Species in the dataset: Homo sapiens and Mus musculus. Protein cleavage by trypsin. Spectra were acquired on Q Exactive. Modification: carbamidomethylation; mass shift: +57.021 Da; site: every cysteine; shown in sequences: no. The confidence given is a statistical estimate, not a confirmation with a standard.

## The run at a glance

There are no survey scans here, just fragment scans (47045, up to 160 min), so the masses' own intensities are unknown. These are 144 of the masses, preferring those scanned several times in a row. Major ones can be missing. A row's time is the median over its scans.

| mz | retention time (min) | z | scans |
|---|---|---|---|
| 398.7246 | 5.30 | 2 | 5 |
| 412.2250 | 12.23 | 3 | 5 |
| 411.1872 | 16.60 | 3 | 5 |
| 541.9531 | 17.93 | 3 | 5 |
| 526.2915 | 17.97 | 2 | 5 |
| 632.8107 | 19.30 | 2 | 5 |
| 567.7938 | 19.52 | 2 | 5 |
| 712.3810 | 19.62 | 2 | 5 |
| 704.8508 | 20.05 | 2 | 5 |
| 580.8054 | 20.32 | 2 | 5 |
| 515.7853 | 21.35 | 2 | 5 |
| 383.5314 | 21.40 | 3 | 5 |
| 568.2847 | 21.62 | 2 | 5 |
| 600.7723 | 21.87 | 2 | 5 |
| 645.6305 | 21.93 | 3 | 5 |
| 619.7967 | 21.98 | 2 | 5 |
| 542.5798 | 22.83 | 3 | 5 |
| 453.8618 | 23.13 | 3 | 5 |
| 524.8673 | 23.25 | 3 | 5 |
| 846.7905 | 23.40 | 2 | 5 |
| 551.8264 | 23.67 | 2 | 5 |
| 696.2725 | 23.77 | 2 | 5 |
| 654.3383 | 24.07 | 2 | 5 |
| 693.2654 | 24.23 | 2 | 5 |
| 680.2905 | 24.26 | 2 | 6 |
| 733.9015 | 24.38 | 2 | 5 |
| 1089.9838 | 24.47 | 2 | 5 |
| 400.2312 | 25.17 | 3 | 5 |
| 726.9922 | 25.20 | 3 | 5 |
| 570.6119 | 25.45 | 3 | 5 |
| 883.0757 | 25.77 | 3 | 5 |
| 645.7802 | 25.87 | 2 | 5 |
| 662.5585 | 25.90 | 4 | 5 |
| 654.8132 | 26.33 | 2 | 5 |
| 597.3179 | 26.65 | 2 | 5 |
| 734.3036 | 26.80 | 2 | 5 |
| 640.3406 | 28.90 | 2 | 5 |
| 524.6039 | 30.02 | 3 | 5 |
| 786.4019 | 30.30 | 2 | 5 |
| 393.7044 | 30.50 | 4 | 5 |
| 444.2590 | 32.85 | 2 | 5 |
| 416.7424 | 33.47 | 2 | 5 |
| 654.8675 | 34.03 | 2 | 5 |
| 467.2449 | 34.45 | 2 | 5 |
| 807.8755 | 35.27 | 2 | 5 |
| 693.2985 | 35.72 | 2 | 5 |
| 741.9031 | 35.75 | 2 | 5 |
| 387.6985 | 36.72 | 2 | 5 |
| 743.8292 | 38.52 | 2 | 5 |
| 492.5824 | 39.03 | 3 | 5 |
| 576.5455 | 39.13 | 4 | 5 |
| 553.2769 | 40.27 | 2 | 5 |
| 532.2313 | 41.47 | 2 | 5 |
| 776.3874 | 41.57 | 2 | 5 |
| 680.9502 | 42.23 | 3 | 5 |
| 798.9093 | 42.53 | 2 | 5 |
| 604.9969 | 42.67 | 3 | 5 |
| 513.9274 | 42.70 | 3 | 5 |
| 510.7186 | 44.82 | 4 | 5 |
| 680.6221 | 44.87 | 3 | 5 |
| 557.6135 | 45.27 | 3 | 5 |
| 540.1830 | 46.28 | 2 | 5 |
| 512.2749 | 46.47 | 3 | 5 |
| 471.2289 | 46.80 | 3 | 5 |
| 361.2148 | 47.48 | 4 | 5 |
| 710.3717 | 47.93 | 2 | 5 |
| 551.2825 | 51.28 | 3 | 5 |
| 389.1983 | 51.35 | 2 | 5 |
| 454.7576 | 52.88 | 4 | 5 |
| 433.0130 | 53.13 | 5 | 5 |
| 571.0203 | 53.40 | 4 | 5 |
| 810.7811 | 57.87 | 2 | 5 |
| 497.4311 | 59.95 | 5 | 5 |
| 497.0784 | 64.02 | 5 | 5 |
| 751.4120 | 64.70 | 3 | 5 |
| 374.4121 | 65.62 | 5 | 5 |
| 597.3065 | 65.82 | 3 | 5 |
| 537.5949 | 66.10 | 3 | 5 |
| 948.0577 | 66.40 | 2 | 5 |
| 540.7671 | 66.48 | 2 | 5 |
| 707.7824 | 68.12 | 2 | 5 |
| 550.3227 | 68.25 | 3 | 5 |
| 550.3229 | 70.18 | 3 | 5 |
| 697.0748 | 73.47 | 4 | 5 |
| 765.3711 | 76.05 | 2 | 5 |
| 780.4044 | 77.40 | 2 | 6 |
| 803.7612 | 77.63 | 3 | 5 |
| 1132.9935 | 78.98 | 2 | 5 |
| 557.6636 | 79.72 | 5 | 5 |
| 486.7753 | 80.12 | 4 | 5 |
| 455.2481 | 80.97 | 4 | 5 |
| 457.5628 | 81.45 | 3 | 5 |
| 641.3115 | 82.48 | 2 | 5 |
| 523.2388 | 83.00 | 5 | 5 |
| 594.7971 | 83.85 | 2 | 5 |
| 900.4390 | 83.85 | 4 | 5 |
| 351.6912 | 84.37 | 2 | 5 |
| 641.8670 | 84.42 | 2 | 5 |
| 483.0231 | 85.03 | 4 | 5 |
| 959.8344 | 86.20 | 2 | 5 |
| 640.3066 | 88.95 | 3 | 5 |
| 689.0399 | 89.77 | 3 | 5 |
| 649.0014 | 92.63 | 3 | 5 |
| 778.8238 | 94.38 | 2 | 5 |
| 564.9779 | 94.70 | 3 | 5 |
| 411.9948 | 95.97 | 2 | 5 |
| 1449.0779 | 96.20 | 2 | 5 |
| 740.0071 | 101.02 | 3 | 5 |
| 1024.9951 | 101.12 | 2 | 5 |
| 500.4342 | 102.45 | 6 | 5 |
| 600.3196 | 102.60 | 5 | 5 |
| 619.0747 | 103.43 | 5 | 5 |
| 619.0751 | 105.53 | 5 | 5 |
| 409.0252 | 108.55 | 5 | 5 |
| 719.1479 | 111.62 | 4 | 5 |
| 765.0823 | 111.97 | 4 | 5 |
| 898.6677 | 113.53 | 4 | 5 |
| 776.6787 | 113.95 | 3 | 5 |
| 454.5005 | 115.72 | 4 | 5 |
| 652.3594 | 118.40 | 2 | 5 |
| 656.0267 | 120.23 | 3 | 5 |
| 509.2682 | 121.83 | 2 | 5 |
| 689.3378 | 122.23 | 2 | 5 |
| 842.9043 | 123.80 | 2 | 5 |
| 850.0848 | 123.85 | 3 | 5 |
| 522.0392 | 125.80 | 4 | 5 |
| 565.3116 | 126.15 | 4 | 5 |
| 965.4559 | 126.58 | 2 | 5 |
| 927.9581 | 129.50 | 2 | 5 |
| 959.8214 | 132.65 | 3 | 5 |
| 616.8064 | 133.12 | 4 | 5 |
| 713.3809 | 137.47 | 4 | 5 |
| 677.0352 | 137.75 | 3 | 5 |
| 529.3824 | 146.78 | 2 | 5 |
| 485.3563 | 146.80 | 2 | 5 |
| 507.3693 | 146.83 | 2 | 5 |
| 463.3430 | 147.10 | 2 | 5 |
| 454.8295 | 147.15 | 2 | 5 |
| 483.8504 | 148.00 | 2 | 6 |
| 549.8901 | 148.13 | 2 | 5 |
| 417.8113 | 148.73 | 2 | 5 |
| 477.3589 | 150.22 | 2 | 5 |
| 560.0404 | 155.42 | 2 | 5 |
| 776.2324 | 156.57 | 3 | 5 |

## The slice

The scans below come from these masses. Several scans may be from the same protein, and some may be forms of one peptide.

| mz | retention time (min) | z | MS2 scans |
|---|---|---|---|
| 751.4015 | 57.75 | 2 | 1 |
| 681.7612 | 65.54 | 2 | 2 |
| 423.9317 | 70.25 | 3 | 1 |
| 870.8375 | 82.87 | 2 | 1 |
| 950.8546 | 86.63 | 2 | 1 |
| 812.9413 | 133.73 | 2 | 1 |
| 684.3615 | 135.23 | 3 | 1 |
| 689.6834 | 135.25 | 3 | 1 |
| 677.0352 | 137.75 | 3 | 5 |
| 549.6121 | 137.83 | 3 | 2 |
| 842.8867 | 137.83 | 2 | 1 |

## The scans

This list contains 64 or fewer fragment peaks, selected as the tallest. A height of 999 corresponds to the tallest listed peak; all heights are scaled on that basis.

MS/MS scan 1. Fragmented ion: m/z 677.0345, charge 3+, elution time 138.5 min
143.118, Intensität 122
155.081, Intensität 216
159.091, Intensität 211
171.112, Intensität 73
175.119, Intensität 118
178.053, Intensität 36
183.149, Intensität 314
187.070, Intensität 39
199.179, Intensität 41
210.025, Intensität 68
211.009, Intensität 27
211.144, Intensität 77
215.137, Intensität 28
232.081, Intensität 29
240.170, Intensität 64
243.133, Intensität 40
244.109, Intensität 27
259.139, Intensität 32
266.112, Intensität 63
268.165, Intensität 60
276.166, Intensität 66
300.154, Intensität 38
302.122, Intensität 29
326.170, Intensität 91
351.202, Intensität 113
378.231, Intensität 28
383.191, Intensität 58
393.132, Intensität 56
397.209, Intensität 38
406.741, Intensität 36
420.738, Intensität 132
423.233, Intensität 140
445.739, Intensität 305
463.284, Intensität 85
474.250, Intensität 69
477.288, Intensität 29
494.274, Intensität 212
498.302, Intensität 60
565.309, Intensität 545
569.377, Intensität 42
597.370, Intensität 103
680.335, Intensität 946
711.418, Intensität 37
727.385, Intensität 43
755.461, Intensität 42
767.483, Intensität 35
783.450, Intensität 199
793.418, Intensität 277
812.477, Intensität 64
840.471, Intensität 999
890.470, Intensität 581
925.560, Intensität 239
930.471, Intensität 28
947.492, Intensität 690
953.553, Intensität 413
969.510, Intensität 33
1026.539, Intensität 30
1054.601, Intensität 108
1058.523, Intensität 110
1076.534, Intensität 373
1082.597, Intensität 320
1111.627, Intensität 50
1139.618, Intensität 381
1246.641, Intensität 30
Candidates:
- LIRDVWGIEGPIDAAFTR: very strong
Protein: Vitronectin (VTN, P04004)
Labelled peaks:
840.471: b7+
680.335: y6+
947.492: y9+
890.470: y8+
565.309: y5+
953.553: b8+
1139.618: b10+
1076.534: y10+
1082.597: b9+
183.149: PI-CO internal
445.739: y8++
793.418: y7+
925.560: a8+
155.081: GP internal
494.274: y4+
159.091: imm. W
783.450: b6+
423.233: y3+
420.738: b7++
143.118: GI-CO internal
175.119: y1+
1058.523: y10-H2O+
1054.601: a9+
597.370: b5+
326.170: PID internal
211.144: PI internal
171.112: GI internal
474.250: y9++
276.166: y2+
812.477: a7+
268.165: GPI internal
498.302: b4+
383.191: GPID internal
1111.627: a10+
569.377: a5+
199.179: a2+
243.133: IE internal
187.070: EG internal
397.209: y7++
300.154: GIE internal
259.139: y2-NH3+
1246.641: y12+
215.137: IE-CO internal
930.471: y9-NH3+
244.109: WG internal

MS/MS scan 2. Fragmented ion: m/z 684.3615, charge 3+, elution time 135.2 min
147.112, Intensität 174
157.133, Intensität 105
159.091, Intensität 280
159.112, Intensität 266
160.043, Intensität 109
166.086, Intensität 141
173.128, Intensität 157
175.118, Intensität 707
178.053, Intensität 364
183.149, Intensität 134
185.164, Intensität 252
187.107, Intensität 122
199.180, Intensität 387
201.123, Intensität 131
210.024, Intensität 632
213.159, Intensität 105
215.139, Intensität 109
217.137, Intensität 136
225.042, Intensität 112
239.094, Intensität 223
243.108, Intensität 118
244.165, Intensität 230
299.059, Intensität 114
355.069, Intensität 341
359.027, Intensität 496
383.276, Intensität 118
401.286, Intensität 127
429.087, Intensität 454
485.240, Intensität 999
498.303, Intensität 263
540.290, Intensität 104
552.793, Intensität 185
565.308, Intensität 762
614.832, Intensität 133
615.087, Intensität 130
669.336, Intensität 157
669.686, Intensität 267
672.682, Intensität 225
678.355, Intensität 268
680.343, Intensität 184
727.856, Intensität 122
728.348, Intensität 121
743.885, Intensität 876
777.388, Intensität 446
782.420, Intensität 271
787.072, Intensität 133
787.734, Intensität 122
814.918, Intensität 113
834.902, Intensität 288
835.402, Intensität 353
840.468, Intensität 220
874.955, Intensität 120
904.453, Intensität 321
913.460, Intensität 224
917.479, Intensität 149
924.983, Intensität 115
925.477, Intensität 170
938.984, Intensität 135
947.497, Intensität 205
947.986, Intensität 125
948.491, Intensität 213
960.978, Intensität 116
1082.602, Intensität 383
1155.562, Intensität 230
Compared with scan 1, this peptide measures about 21.98 Da heavier. Recurring here: scan 1's b4+, b7+, y1+, y5+ and y9+.
Candidates:
- LIRDVWGIEGPIDAAFTR with a sodium ion in place of a proton (+21.982 Da); the site is not settled: strong
Protein: Vitronectin (VTN, P04004)
Labelled peaks:
743.885: b13++
565.308: y5+
175.118: y1+
777.388: y14++
199.180: a2+
835.402: y15++ M+1
834.902: y15++
159.091: imm. W
678.355: p-H2O+++
498.303: b4+
840.468: b7+
947.497: y9+
552.793: b9++
938.984: b17++
727.856: y13++
383.276: b3+
960.978: y17-NH3++
814.918: b15++

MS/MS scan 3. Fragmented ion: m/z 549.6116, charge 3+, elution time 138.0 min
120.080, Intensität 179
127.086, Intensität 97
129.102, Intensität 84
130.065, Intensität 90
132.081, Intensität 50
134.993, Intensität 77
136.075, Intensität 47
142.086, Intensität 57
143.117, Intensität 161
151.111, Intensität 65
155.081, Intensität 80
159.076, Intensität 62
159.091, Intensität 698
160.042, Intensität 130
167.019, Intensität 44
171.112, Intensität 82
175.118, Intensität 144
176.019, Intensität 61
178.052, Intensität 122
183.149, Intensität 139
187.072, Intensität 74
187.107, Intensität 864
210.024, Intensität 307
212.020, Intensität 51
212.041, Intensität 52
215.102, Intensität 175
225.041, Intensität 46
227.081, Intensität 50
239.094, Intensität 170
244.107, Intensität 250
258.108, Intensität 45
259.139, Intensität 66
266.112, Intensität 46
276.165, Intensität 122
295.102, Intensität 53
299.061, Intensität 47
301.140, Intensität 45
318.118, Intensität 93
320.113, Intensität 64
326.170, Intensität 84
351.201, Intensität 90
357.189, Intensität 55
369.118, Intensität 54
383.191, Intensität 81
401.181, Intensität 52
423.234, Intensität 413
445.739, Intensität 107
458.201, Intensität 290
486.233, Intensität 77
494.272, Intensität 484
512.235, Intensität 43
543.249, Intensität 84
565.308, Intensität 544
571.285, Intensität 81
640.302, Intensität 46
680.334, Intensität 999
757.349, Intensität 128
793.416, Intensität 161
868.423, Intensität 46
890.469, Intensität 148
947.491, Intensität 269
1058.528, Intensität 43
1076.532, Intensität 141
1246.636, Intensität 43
Compared with scan 1, this peptide measures about 382.27 Da lighter. The peaks in common include scan 1's y5+, y6+, y7+, y8+, y8++, y9+, y10+ and y12+. Shifted by that mass: scan 1's b5+ to 215.102 (b2+ here), b6+ to 401.181 (b3+ here), b7+ to 458.201 (b4+ here), b8+ to 571.285 (b5+ here), b10+ to 757.349 (b7+ here).
Candidates:
- DVWGIEGPIDAAFTR: very strong
Protein: Vitronectin (VTN, P04004)
Labelled peaks:
680.334: y6+
187.107: a2+
159.091: imm. W
565.308: y5+
494.272: y4+
423.234: y3+
458.201: b4+
947.491: y9+
244.107: WG internal
120.080: imm. F
215.102: b2+
793.416: y7+
143.117: GI-CO internal
890.469: y8+
175.118: y1+
1076.532: y10+
757.349: b7+
276.165: y2+
445.739: y8++
127.086: GP-CO internal
326.170: PID internal
171.112: GI internal
571.285: b5+
383.191: GPID internal
155.081: GP internal
486.233: WGIE internal
187.072: EG internal
259.139: y2-NH3+
159.076: EG-CO internal
357.189: WGI internal
401.181: b3+
258.108: DAA internal
1246.636: y12+
1058.528: y10-H2O+

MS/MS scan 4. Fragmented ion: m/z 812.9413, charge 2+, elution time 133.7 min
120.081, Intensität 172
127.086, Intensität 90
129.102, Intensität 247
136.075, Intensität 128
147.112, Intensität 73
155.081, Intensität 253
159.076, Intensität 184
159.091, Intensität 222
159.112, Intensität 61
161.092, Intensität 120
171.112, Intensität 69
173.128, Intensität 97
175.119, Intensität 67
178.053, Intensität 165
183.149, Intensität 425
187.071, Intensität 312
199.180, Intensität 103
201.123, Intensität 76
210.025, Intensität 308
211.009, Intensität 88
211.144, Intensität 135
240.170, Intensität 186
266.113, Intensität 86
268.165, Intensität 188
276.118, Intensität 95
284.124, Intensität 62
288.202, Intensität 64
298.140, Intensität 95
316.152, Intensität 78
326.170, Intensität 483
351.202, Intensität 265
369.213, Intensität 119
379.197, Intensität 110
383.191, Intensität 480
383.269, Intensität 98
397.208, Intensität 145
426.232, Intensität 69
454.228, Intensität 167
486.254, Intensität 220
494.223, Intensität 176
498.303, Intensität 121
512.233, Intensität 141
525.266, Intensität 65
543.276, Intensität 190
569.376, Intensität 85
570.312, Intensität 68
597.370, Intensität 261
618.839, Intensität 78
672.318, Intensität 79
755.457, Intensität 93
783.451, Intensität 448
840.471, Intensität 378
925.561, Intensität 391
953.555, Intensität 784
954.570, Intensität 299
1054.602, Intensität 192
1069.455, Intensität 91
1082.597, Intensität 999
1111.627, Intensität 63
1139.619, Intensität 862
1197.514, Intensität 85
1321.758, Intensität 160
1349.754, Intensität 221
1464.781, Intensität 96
Compared with scan 1, the neutral mass is about 404.21 Da lighter. Shared peaks include that scan's b4+, b5+, b6+, b7+, b8+, b9+ and b10+. Shifted by that mass: scan 1's y5+ to 161.092 (y2+ here), y6+ to 276.118 (y3+ here), y8+ to 486.254 (y5+ here), y9+ to 543.276 (y6+ here), y10+ to 672.318 (y7+ here).
Candidates:
- LIRDVWGIEGPIDAA: very strong
Protein: Vitronectin (VTN, P04004)
Labelled peaks:
1082.597: b9+
1139.619: b10+
953.555: b8+
326.170: PID internal
383.191: GPID internal
783.451: b6+
183.149: PI-CO internal
925.561: a8+
840.471: b7+
187.071: EG internal
597.370: b5+
155.081: GP internal
159.091: imm. W
1349.754: b12+
486.254: y5+
1054.602: a9+
543.276: y6+
268.165: GPI internal
159.076: EG-CO internal
1321.758: a12+
397.208: IEGP internal
211.144: PI internal
498.303: b4+
161.092: y2+
199.180: a2+
1464.781: b13+
276.118: y3+
755.457: a6+
127.086: GP-CO internal
266.113: EGP-H2O internal
569.376: a5+
672.318: y7+
618.839: b11++
171.112: GI internal
570.312: b10++
525.266: y6-H2O+
1111.627: a10+
284.124: EGP internal

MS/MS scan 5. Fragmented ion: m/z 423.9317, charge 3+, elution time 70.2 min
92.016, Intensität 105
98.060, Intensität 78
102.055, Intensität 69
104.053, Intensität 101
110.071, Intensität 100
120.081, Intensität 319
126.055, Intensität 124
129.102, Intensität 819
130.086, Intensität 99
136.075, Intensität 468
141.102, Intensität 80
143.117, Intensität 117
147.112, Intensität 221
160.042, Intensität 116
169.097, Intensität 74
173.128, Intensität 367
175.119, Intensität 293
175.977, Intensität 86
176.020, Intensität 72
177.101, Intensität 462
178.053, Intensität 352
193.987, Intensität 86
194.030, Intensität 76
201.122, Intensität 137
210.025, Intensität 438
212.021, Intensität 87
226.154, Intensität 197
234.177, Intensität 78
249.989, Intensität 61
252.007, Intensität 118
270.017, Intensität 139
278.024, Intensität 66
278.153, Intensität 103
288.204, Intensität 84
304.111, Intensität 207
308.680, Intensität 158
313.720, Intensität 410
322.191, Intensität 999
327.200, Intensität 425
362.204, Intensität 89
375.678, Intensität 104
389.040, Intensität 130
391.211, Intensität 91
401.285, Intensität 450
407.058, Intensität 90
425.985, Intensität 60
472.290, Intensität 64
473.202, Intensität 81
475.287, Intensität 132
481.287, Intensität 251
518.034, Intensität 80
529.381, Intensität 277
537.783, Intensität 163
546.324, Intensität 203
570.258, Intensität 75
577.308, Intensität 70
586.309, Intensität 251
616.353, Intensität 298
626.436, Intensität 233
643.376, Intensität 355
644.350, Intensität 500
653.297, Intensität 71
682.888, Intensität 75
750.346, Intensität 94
Candidates:
- AVRPGYPKLIR: very strong
Protein: Vitronectin (VTN, P04004)
Labelled peaks:
644.350: b6+
136.075: imm. Y
401.285: y3+
313.720: y5++
616.353: a6+
175.119: y1+
529.381: y4+
481.287: b5+
626.436: y5+
143.117: a2+
362.204: b7-H2O++
288.204: y2+
472.290: y8++

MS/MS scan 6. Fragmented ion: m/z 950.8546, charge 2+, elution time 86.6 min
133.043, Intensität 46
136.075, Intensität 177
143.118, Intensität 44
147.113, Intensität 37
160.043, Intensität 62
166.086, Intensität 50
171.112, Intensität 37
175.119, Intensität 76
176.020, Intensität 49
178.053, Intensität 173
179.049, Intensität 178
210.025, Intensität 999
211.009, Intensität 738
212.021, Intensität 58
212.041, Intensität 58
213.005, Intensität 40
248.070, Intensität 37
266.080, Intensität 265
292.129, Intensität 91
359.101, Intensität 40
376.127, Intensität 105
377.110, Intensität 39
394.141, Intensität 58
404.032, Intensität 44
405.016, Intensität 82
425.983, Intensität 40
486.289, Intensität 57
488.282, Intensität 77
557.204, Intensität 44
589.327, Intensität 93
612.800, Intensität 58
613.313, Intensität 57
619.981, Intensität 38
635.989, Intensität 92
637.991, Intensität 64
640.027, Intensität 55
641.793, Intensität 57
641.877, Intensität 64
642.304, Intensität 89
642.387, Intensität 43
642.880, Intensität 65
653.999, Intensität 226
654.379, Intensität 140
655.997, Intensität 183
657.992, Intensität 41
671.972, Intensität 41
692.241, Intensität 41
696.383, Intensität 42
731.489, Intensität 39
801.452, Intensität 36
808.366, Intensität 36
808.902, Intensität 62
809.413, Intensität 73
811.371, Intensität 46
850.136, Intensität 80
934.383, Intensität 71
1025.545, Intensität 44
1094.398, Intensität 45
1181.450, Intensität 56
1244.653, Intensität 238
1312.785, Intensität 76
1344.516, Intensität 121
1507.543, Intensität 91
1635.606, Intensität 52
Candidates:
- KCQCDELCSYYQSC: very strong
Protein: Vitronectin (VTN, P04004)
Labelled peaks:
266.080: y2+
179.049: y1+
136.075: imm. Y
1344.516: b10+
376.127: y3-H2O+
1507.543: b11+
934.383: b7+
394.141: y3+
1181.450: b9+
1635.606: b12+
133.043: imm. C(cam)
1094.398: b8+
557.204: y4+
692.241: b5+
377.110: y3-NH3+
248.070: y2-H2O+

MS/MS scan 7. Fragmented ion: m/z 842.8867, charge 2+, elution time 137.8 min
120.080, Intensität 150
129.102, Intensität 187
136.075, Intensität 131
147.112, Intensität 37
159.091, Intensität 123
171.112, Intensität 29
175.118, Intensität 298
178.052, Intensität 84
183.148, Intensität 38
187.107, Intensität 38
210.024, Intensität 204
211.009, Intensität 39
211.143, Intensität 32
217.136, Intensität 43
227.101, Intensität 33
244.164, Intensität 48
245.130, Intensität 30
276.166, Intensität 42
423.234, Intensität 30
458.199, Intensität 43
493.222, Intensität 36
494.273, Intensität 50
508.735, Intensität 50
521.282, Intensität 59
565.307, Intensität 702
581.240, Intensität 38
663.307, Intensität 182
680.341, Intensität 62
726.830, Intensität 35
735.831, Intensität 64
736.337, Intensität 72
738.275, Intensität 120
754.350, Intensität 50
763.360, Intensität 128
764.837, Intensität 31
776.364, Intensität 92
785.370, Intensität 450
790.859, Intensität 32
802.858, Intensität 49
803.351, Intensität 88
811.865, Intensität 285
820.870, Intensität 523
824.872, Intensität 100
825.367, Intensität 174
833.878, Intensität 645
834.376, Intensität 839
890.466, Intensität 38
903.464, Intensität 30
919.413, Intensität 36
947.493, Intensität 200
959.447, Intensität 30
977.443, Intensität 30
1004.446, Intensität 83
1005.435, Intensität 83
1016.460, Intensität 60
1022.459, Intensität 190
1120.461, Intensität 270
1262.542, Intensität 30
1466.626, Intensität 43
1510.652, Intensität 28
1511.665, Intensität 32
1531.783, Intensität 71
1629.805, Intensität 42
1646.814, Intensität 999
Compared with scan 3, the neutral mass is about 37.95 Da heavier. Shared peaks include scan 3's y1+, y2+, y3+, y4+, y5+, y6+, y8+ and y9+.
Candidates:
- DVWGIEGPIDAAFTR plus a calcium ion in place of two protons (+37.947 Da), site not determined: strong
Protein: Vitronectin (VTN, P04004)
Labelled peaks:
834.376: p-NH3++
565.307: y5+
833.878: p-H2O++
785.370: y14++
175.118: y1+
1120.461: b10+
947.493: y9+
663.307: y6-NH3+
120.080: imm. F
159.091: imm. W
738.275: b6+
776.364: y14-H2O++
1005.435: b9+
736.337: y13++ M+1
735.831: y13++
680.341: y6+
494.273: y4+
458.199: b4+
276.166: y2+
890.466: y8+
187.107: a2+
183.148: PI-CO internal
726.830: y13-H2O++
211.143: PI internal
1511.665: b14+ M+1
1262.542: b12+
423.234: y3+
977.443: a9+
171.112: GI internal
1510.652: b14+

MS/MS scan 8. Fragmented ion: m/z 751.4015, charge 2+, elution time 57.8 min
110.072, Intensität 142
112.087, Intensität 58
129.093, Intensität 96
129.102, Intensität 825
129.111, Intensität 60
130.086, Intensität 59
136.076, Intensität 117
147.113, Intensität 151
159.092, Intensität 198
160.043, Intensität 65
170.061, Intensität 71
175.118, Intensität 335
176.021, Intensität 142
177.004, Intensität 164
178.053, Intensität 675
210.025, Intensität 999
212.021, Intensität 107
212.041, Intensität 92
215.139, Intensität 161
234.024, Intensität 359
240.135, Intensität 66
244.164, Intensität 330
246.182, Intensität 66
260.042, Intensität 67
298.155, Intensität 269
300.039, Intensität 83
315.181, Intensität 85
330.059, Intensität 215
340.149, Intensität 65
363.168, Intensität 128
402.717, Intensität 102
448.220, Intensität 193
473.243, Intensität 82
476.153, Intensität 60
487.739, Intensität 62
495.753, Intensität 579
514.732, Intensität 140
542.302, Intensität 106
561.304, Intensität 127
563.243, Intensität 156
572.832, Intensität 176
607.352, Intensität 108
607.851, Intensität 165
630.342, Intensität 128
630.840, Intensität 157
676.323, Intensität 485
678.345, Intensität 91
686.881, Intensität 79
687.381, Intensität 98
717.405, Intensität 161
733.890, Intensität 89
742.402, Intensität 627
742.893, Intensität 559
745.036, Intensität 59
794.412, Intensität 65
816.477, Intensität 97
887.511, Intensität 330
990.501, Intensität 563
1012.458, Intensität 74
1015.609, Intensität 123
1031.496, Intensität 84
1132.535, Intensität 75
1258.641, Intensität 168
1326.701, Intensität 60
Candidates:
- ELDEKAVRPGYPK: very strong
Protein: Vitronectin (VTN, P04004)
Labelled peaks:
129.102: y1-H2O+
742.402: p-H2O++
742.893: p-NH3++
244.164: y2+
887.511: y8+
572.832: y10++
1258.641: b11+
215.139: a2+
717.405: y6+
630.840: y11++ M+1
147.113: y1+
630.342: y11++
561.304: y5+
1015.609: y9+
136.076: imm. Y
687.381: y12++ M+1
816.477: y7+
678.345: b12++
686.881: y12++
340.149: b3-H2O+
130.086: y1-NH3+
112.087: imm. R-NH3

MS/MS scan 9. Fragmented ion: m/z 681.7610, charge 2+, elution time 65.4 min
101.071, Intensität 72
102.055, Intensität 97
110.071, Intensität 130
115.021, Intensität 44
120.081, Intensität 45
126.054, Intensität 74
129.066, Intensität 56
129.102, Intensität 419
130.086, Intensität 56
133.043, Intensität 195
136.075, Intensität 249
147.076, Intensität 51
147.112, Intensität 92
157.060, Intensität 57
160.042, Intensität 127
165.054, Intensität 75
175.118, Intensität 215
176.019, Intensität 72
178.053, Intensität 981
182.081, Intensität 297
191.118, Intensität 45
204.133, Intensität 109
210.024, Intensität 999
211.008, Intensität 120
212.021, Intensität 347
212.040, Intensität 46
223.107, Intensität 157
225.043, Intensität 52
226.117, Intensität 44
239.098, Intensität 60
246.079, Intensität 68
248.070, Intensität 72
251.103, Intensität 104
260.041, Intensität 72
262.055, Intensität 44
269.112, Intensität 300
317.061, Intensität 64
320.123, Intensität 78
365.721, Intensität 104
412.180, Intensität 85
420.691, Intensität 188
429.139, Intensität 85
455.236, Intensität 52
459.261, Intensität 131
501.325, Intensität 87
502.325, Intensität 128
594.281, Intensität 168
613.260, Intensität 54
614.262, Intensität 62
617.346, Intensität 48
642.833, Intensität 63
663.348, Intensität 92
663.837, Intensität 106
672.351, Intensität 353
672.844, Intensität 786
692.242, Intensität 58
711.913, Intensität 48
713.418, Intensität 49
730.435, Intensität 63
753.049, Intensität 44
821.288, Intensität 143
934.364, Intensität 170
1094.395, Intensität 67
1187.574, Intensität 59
Against scan 6, this peptide measures about 538.19 Da lighter. The peaks in common include that scan's b5+, b7+ and b8+.
Candidates:
- KCQCDELCSY: very strong
Protein: Vitronectin (VTN, P04004)
Labelled peaks:
269.112: y2+
182.081: y1+
136.075: imm. Y
133.043: imm. C(cam)
934.364: b7+
821.288: b6+
251.103: y2-H2O+
102.055: imm. E
429.139: y3+
101.071: imm. Q
1094.395: b8+
692.242: b5+

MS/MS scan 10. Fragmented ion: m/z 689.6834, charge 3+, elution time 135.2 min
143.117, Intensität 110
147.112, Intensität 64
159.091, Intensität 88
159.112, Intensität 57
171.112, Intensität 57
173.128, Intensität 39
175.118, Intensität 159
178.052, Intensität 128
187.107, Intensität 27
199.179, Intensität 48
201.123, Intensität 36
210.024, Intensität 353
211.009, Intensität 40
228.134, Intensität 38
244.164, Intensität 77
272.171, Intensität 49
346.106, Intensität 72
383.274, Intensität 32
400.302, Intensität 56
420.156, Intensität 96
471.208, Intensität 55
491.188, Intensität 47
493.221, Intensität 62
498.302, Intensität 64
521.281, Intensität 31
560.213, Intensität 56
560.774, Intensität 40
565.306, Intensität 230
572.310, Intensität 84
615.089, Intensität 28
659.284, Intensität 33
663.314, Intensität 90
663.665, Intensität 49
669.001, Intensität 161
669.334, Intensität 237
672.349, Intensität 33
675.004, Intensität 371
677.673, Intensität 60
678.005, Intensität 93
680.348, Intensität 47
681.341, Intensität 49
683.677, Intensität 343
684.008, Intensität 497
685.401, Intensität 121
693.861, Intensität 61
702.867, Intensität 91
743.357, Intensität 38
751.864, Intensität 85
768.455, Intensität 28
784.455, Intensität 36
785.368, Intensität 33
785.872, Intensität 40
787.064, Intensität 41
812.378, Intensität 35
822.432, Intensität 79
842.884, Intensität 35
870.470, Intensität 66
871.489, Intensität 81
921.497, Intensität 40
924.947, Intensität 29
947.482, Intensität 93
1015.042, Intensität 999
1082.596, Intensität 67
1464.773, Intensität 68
Candidates:
- LIRDVWGIEGPIDAAFTR with a calcium ion in place of two protons (+37.947 Da) (unlocalised): weak
Protein: Vitronectin (VTN, P04004), if the peptide is right
Labelled peaks:
684.008: p-NH3+++
683.677: p-H2O+++
565.306: y5+
175.118: y1+
947.482: y9+
159.091: imm. W
751.864: b13++
498.302: b4+
199.179: a2+
785.872: y14++ M+1
560.774: b9++
743.357: b13-NH3++
842.884: y15++
785.368: y14++
383.274: b3+

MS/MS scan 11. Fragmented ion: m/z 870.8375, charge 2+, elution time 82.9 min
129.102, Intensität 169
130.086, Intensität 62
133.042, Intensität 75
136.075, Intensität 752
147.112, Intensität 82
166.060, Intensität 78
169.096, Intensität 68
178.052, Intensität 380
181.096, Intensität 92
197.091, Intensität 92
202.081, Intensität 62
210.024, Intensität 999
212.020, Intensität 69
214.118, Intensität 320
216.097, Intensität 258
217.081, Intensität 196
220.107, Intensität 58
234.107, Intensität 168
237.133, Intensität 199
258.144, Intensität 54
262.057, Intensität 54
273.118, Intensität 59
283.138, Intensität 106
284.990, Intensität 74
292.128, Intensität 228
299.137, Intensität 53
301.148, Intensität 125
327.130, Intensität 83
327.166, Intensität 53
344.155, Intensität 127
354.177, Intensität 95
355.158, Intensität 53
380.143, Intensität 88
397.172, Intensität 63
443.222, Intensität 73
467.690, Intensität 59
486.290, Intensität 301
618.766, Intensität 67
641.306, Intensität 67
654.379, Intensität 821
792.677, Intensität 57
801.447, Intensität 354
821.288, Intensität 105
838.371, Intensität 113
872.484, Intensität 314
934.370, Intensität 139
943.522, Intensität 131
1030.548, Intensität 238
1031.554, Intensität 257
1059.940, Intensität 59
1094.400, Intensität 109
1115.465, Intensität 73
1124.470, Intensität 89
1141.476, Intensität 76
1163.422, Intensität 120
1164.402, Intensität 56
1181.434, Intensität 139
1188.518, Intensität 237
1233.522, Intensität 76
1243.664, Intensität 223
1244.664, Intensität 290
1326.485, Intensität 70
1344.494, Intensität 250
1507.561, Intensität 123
Compared with scan 6, the neutral mass is about 160.03 Da lighter. Shared peaks include that scan's b7+, b8+, b9+, b10+ and b11+. Moved by the same mass: that scan's y3+ to 234.107 (y2+ here), y4+ to 397.172 (y3+ here).
Candidates:
- KCQCDELCSYYQS: very strong
Protein: Vitronectin (VTN, P04004)
Labelled peaks:
136.075: imm. Y
216.097: y2-H2O+
1344.494: b10+
217.081: y2-NH3+
234.107: y2+
1181.434: b9+
934.370: b7+
1507.561: b11+
1163.422: b9-H2O+
1094.400: b8+
821.288: b6+
380.143: y3-NH3+
133.042: imm. C(cam)
1326.485: b10-H2O+
397.172: y3+
467.690: b7++
1164.402: b9-NH3+

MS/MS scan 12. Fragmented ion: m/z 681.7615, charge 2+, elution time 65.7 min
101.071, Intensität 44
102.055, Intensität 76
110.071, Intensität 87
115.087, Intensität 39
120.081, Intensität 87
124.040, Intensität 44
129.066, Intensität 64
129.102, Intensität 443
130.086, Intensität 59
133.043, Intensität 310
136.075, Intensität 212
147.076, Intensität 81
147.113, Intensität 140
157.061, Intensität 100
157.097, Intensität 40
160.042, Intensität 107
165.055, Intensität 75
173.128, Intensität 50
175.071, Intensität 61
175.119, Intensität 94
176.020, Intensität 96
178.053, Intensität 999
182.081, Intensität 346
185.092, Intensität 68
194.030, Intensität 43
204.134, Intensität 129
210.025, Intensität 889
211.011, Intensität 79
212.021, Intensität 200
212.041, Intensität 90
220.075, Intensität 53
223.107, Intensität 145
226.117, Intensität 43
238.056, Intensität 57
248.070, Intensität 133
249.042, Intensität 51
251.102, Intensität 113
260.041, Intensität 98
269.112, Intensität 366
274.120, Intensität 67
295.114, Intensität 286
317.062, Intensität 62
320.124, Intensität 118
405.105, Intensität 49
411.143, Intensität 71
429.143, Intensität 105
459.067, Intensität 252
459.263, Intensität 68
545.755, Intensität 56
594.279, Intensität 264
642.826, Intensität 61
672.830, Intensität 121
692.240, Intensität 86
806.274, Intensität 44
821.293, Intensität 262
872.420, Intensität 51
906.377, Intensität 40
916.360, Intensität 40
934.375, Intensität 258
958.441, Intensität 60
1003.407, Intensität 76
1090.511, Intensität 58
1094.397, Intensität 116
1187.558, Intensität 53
Same precursor as scan 9 and at about the same time. Shared peaks include scan 9's b5+, b6+, b7+, b8+, y1+, y2+ and y3+.
Candidates:
- KCQCDELCSY: very strong
Protein: Vitronectin (VTN, P04004)
Labelled peaks:
269.112: y2+
182.081: y1+
133.043: imm. C(cam)
821.293: b6+
934.375: b7+
136.075: imm. Y
1094.397: b8+
251.102: y2-H2O+
429.143: y3+
692.240: b5+
102.055: imm. E
411.143: b6++
405.105: CDE internal
101.071: imm. Q
906.377: a7+
916.360: b7-H2O+

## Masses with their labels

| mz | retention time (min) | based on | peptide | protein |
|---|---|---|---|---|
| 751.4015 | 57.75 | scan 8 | ELDEKAVRPGYPK | VTN |
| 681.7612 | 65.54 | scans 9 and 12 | KCQCDELCSY | VTN |
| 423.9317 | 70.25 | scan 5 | AVRPGYPKLIR | VTN |
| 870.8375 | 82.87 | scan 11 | KCQCDELCSYYQS | VTN |
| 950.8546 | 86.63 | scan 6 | KCQCDELCSYYQSC | VTN |
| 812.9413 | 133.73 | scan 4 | LIRDVWGIEGPIDAA | VTN |
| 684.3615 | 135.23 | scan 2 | LIRDVWGIEGPIDAAFTR + a sodium ion in place of a proton (+21.982 Da) (site open) | VTN |
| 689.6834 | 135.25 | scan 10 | LIRDVWGIEGPIDAAFTR + a calcium ion in place of two protons (+37.947 Da) (site open) (only a guess) | VTN, if the peptide is right |
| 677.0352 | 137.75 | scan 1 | LIRDVWGIEGPIDAAFTR | VTN |
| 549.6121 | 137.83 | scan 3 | DVWGIEGPIDAAFTR | VTN |
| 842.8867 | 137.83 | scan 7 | DVWGIEGPIDAAFTR and a calcium ion in place of two protons (+37.947 Da), position not fixed by the fragments | VTN |

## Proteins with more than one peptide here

- Scans 1, 2, 3, 4, 5, 6, 7, 8, 9, 11 and 12: 8 peptides of Vitronectin (VTN, P04004). These scans cover residues 37-50 and 182-212 of its 478 residues. Scan 10 may belong here too.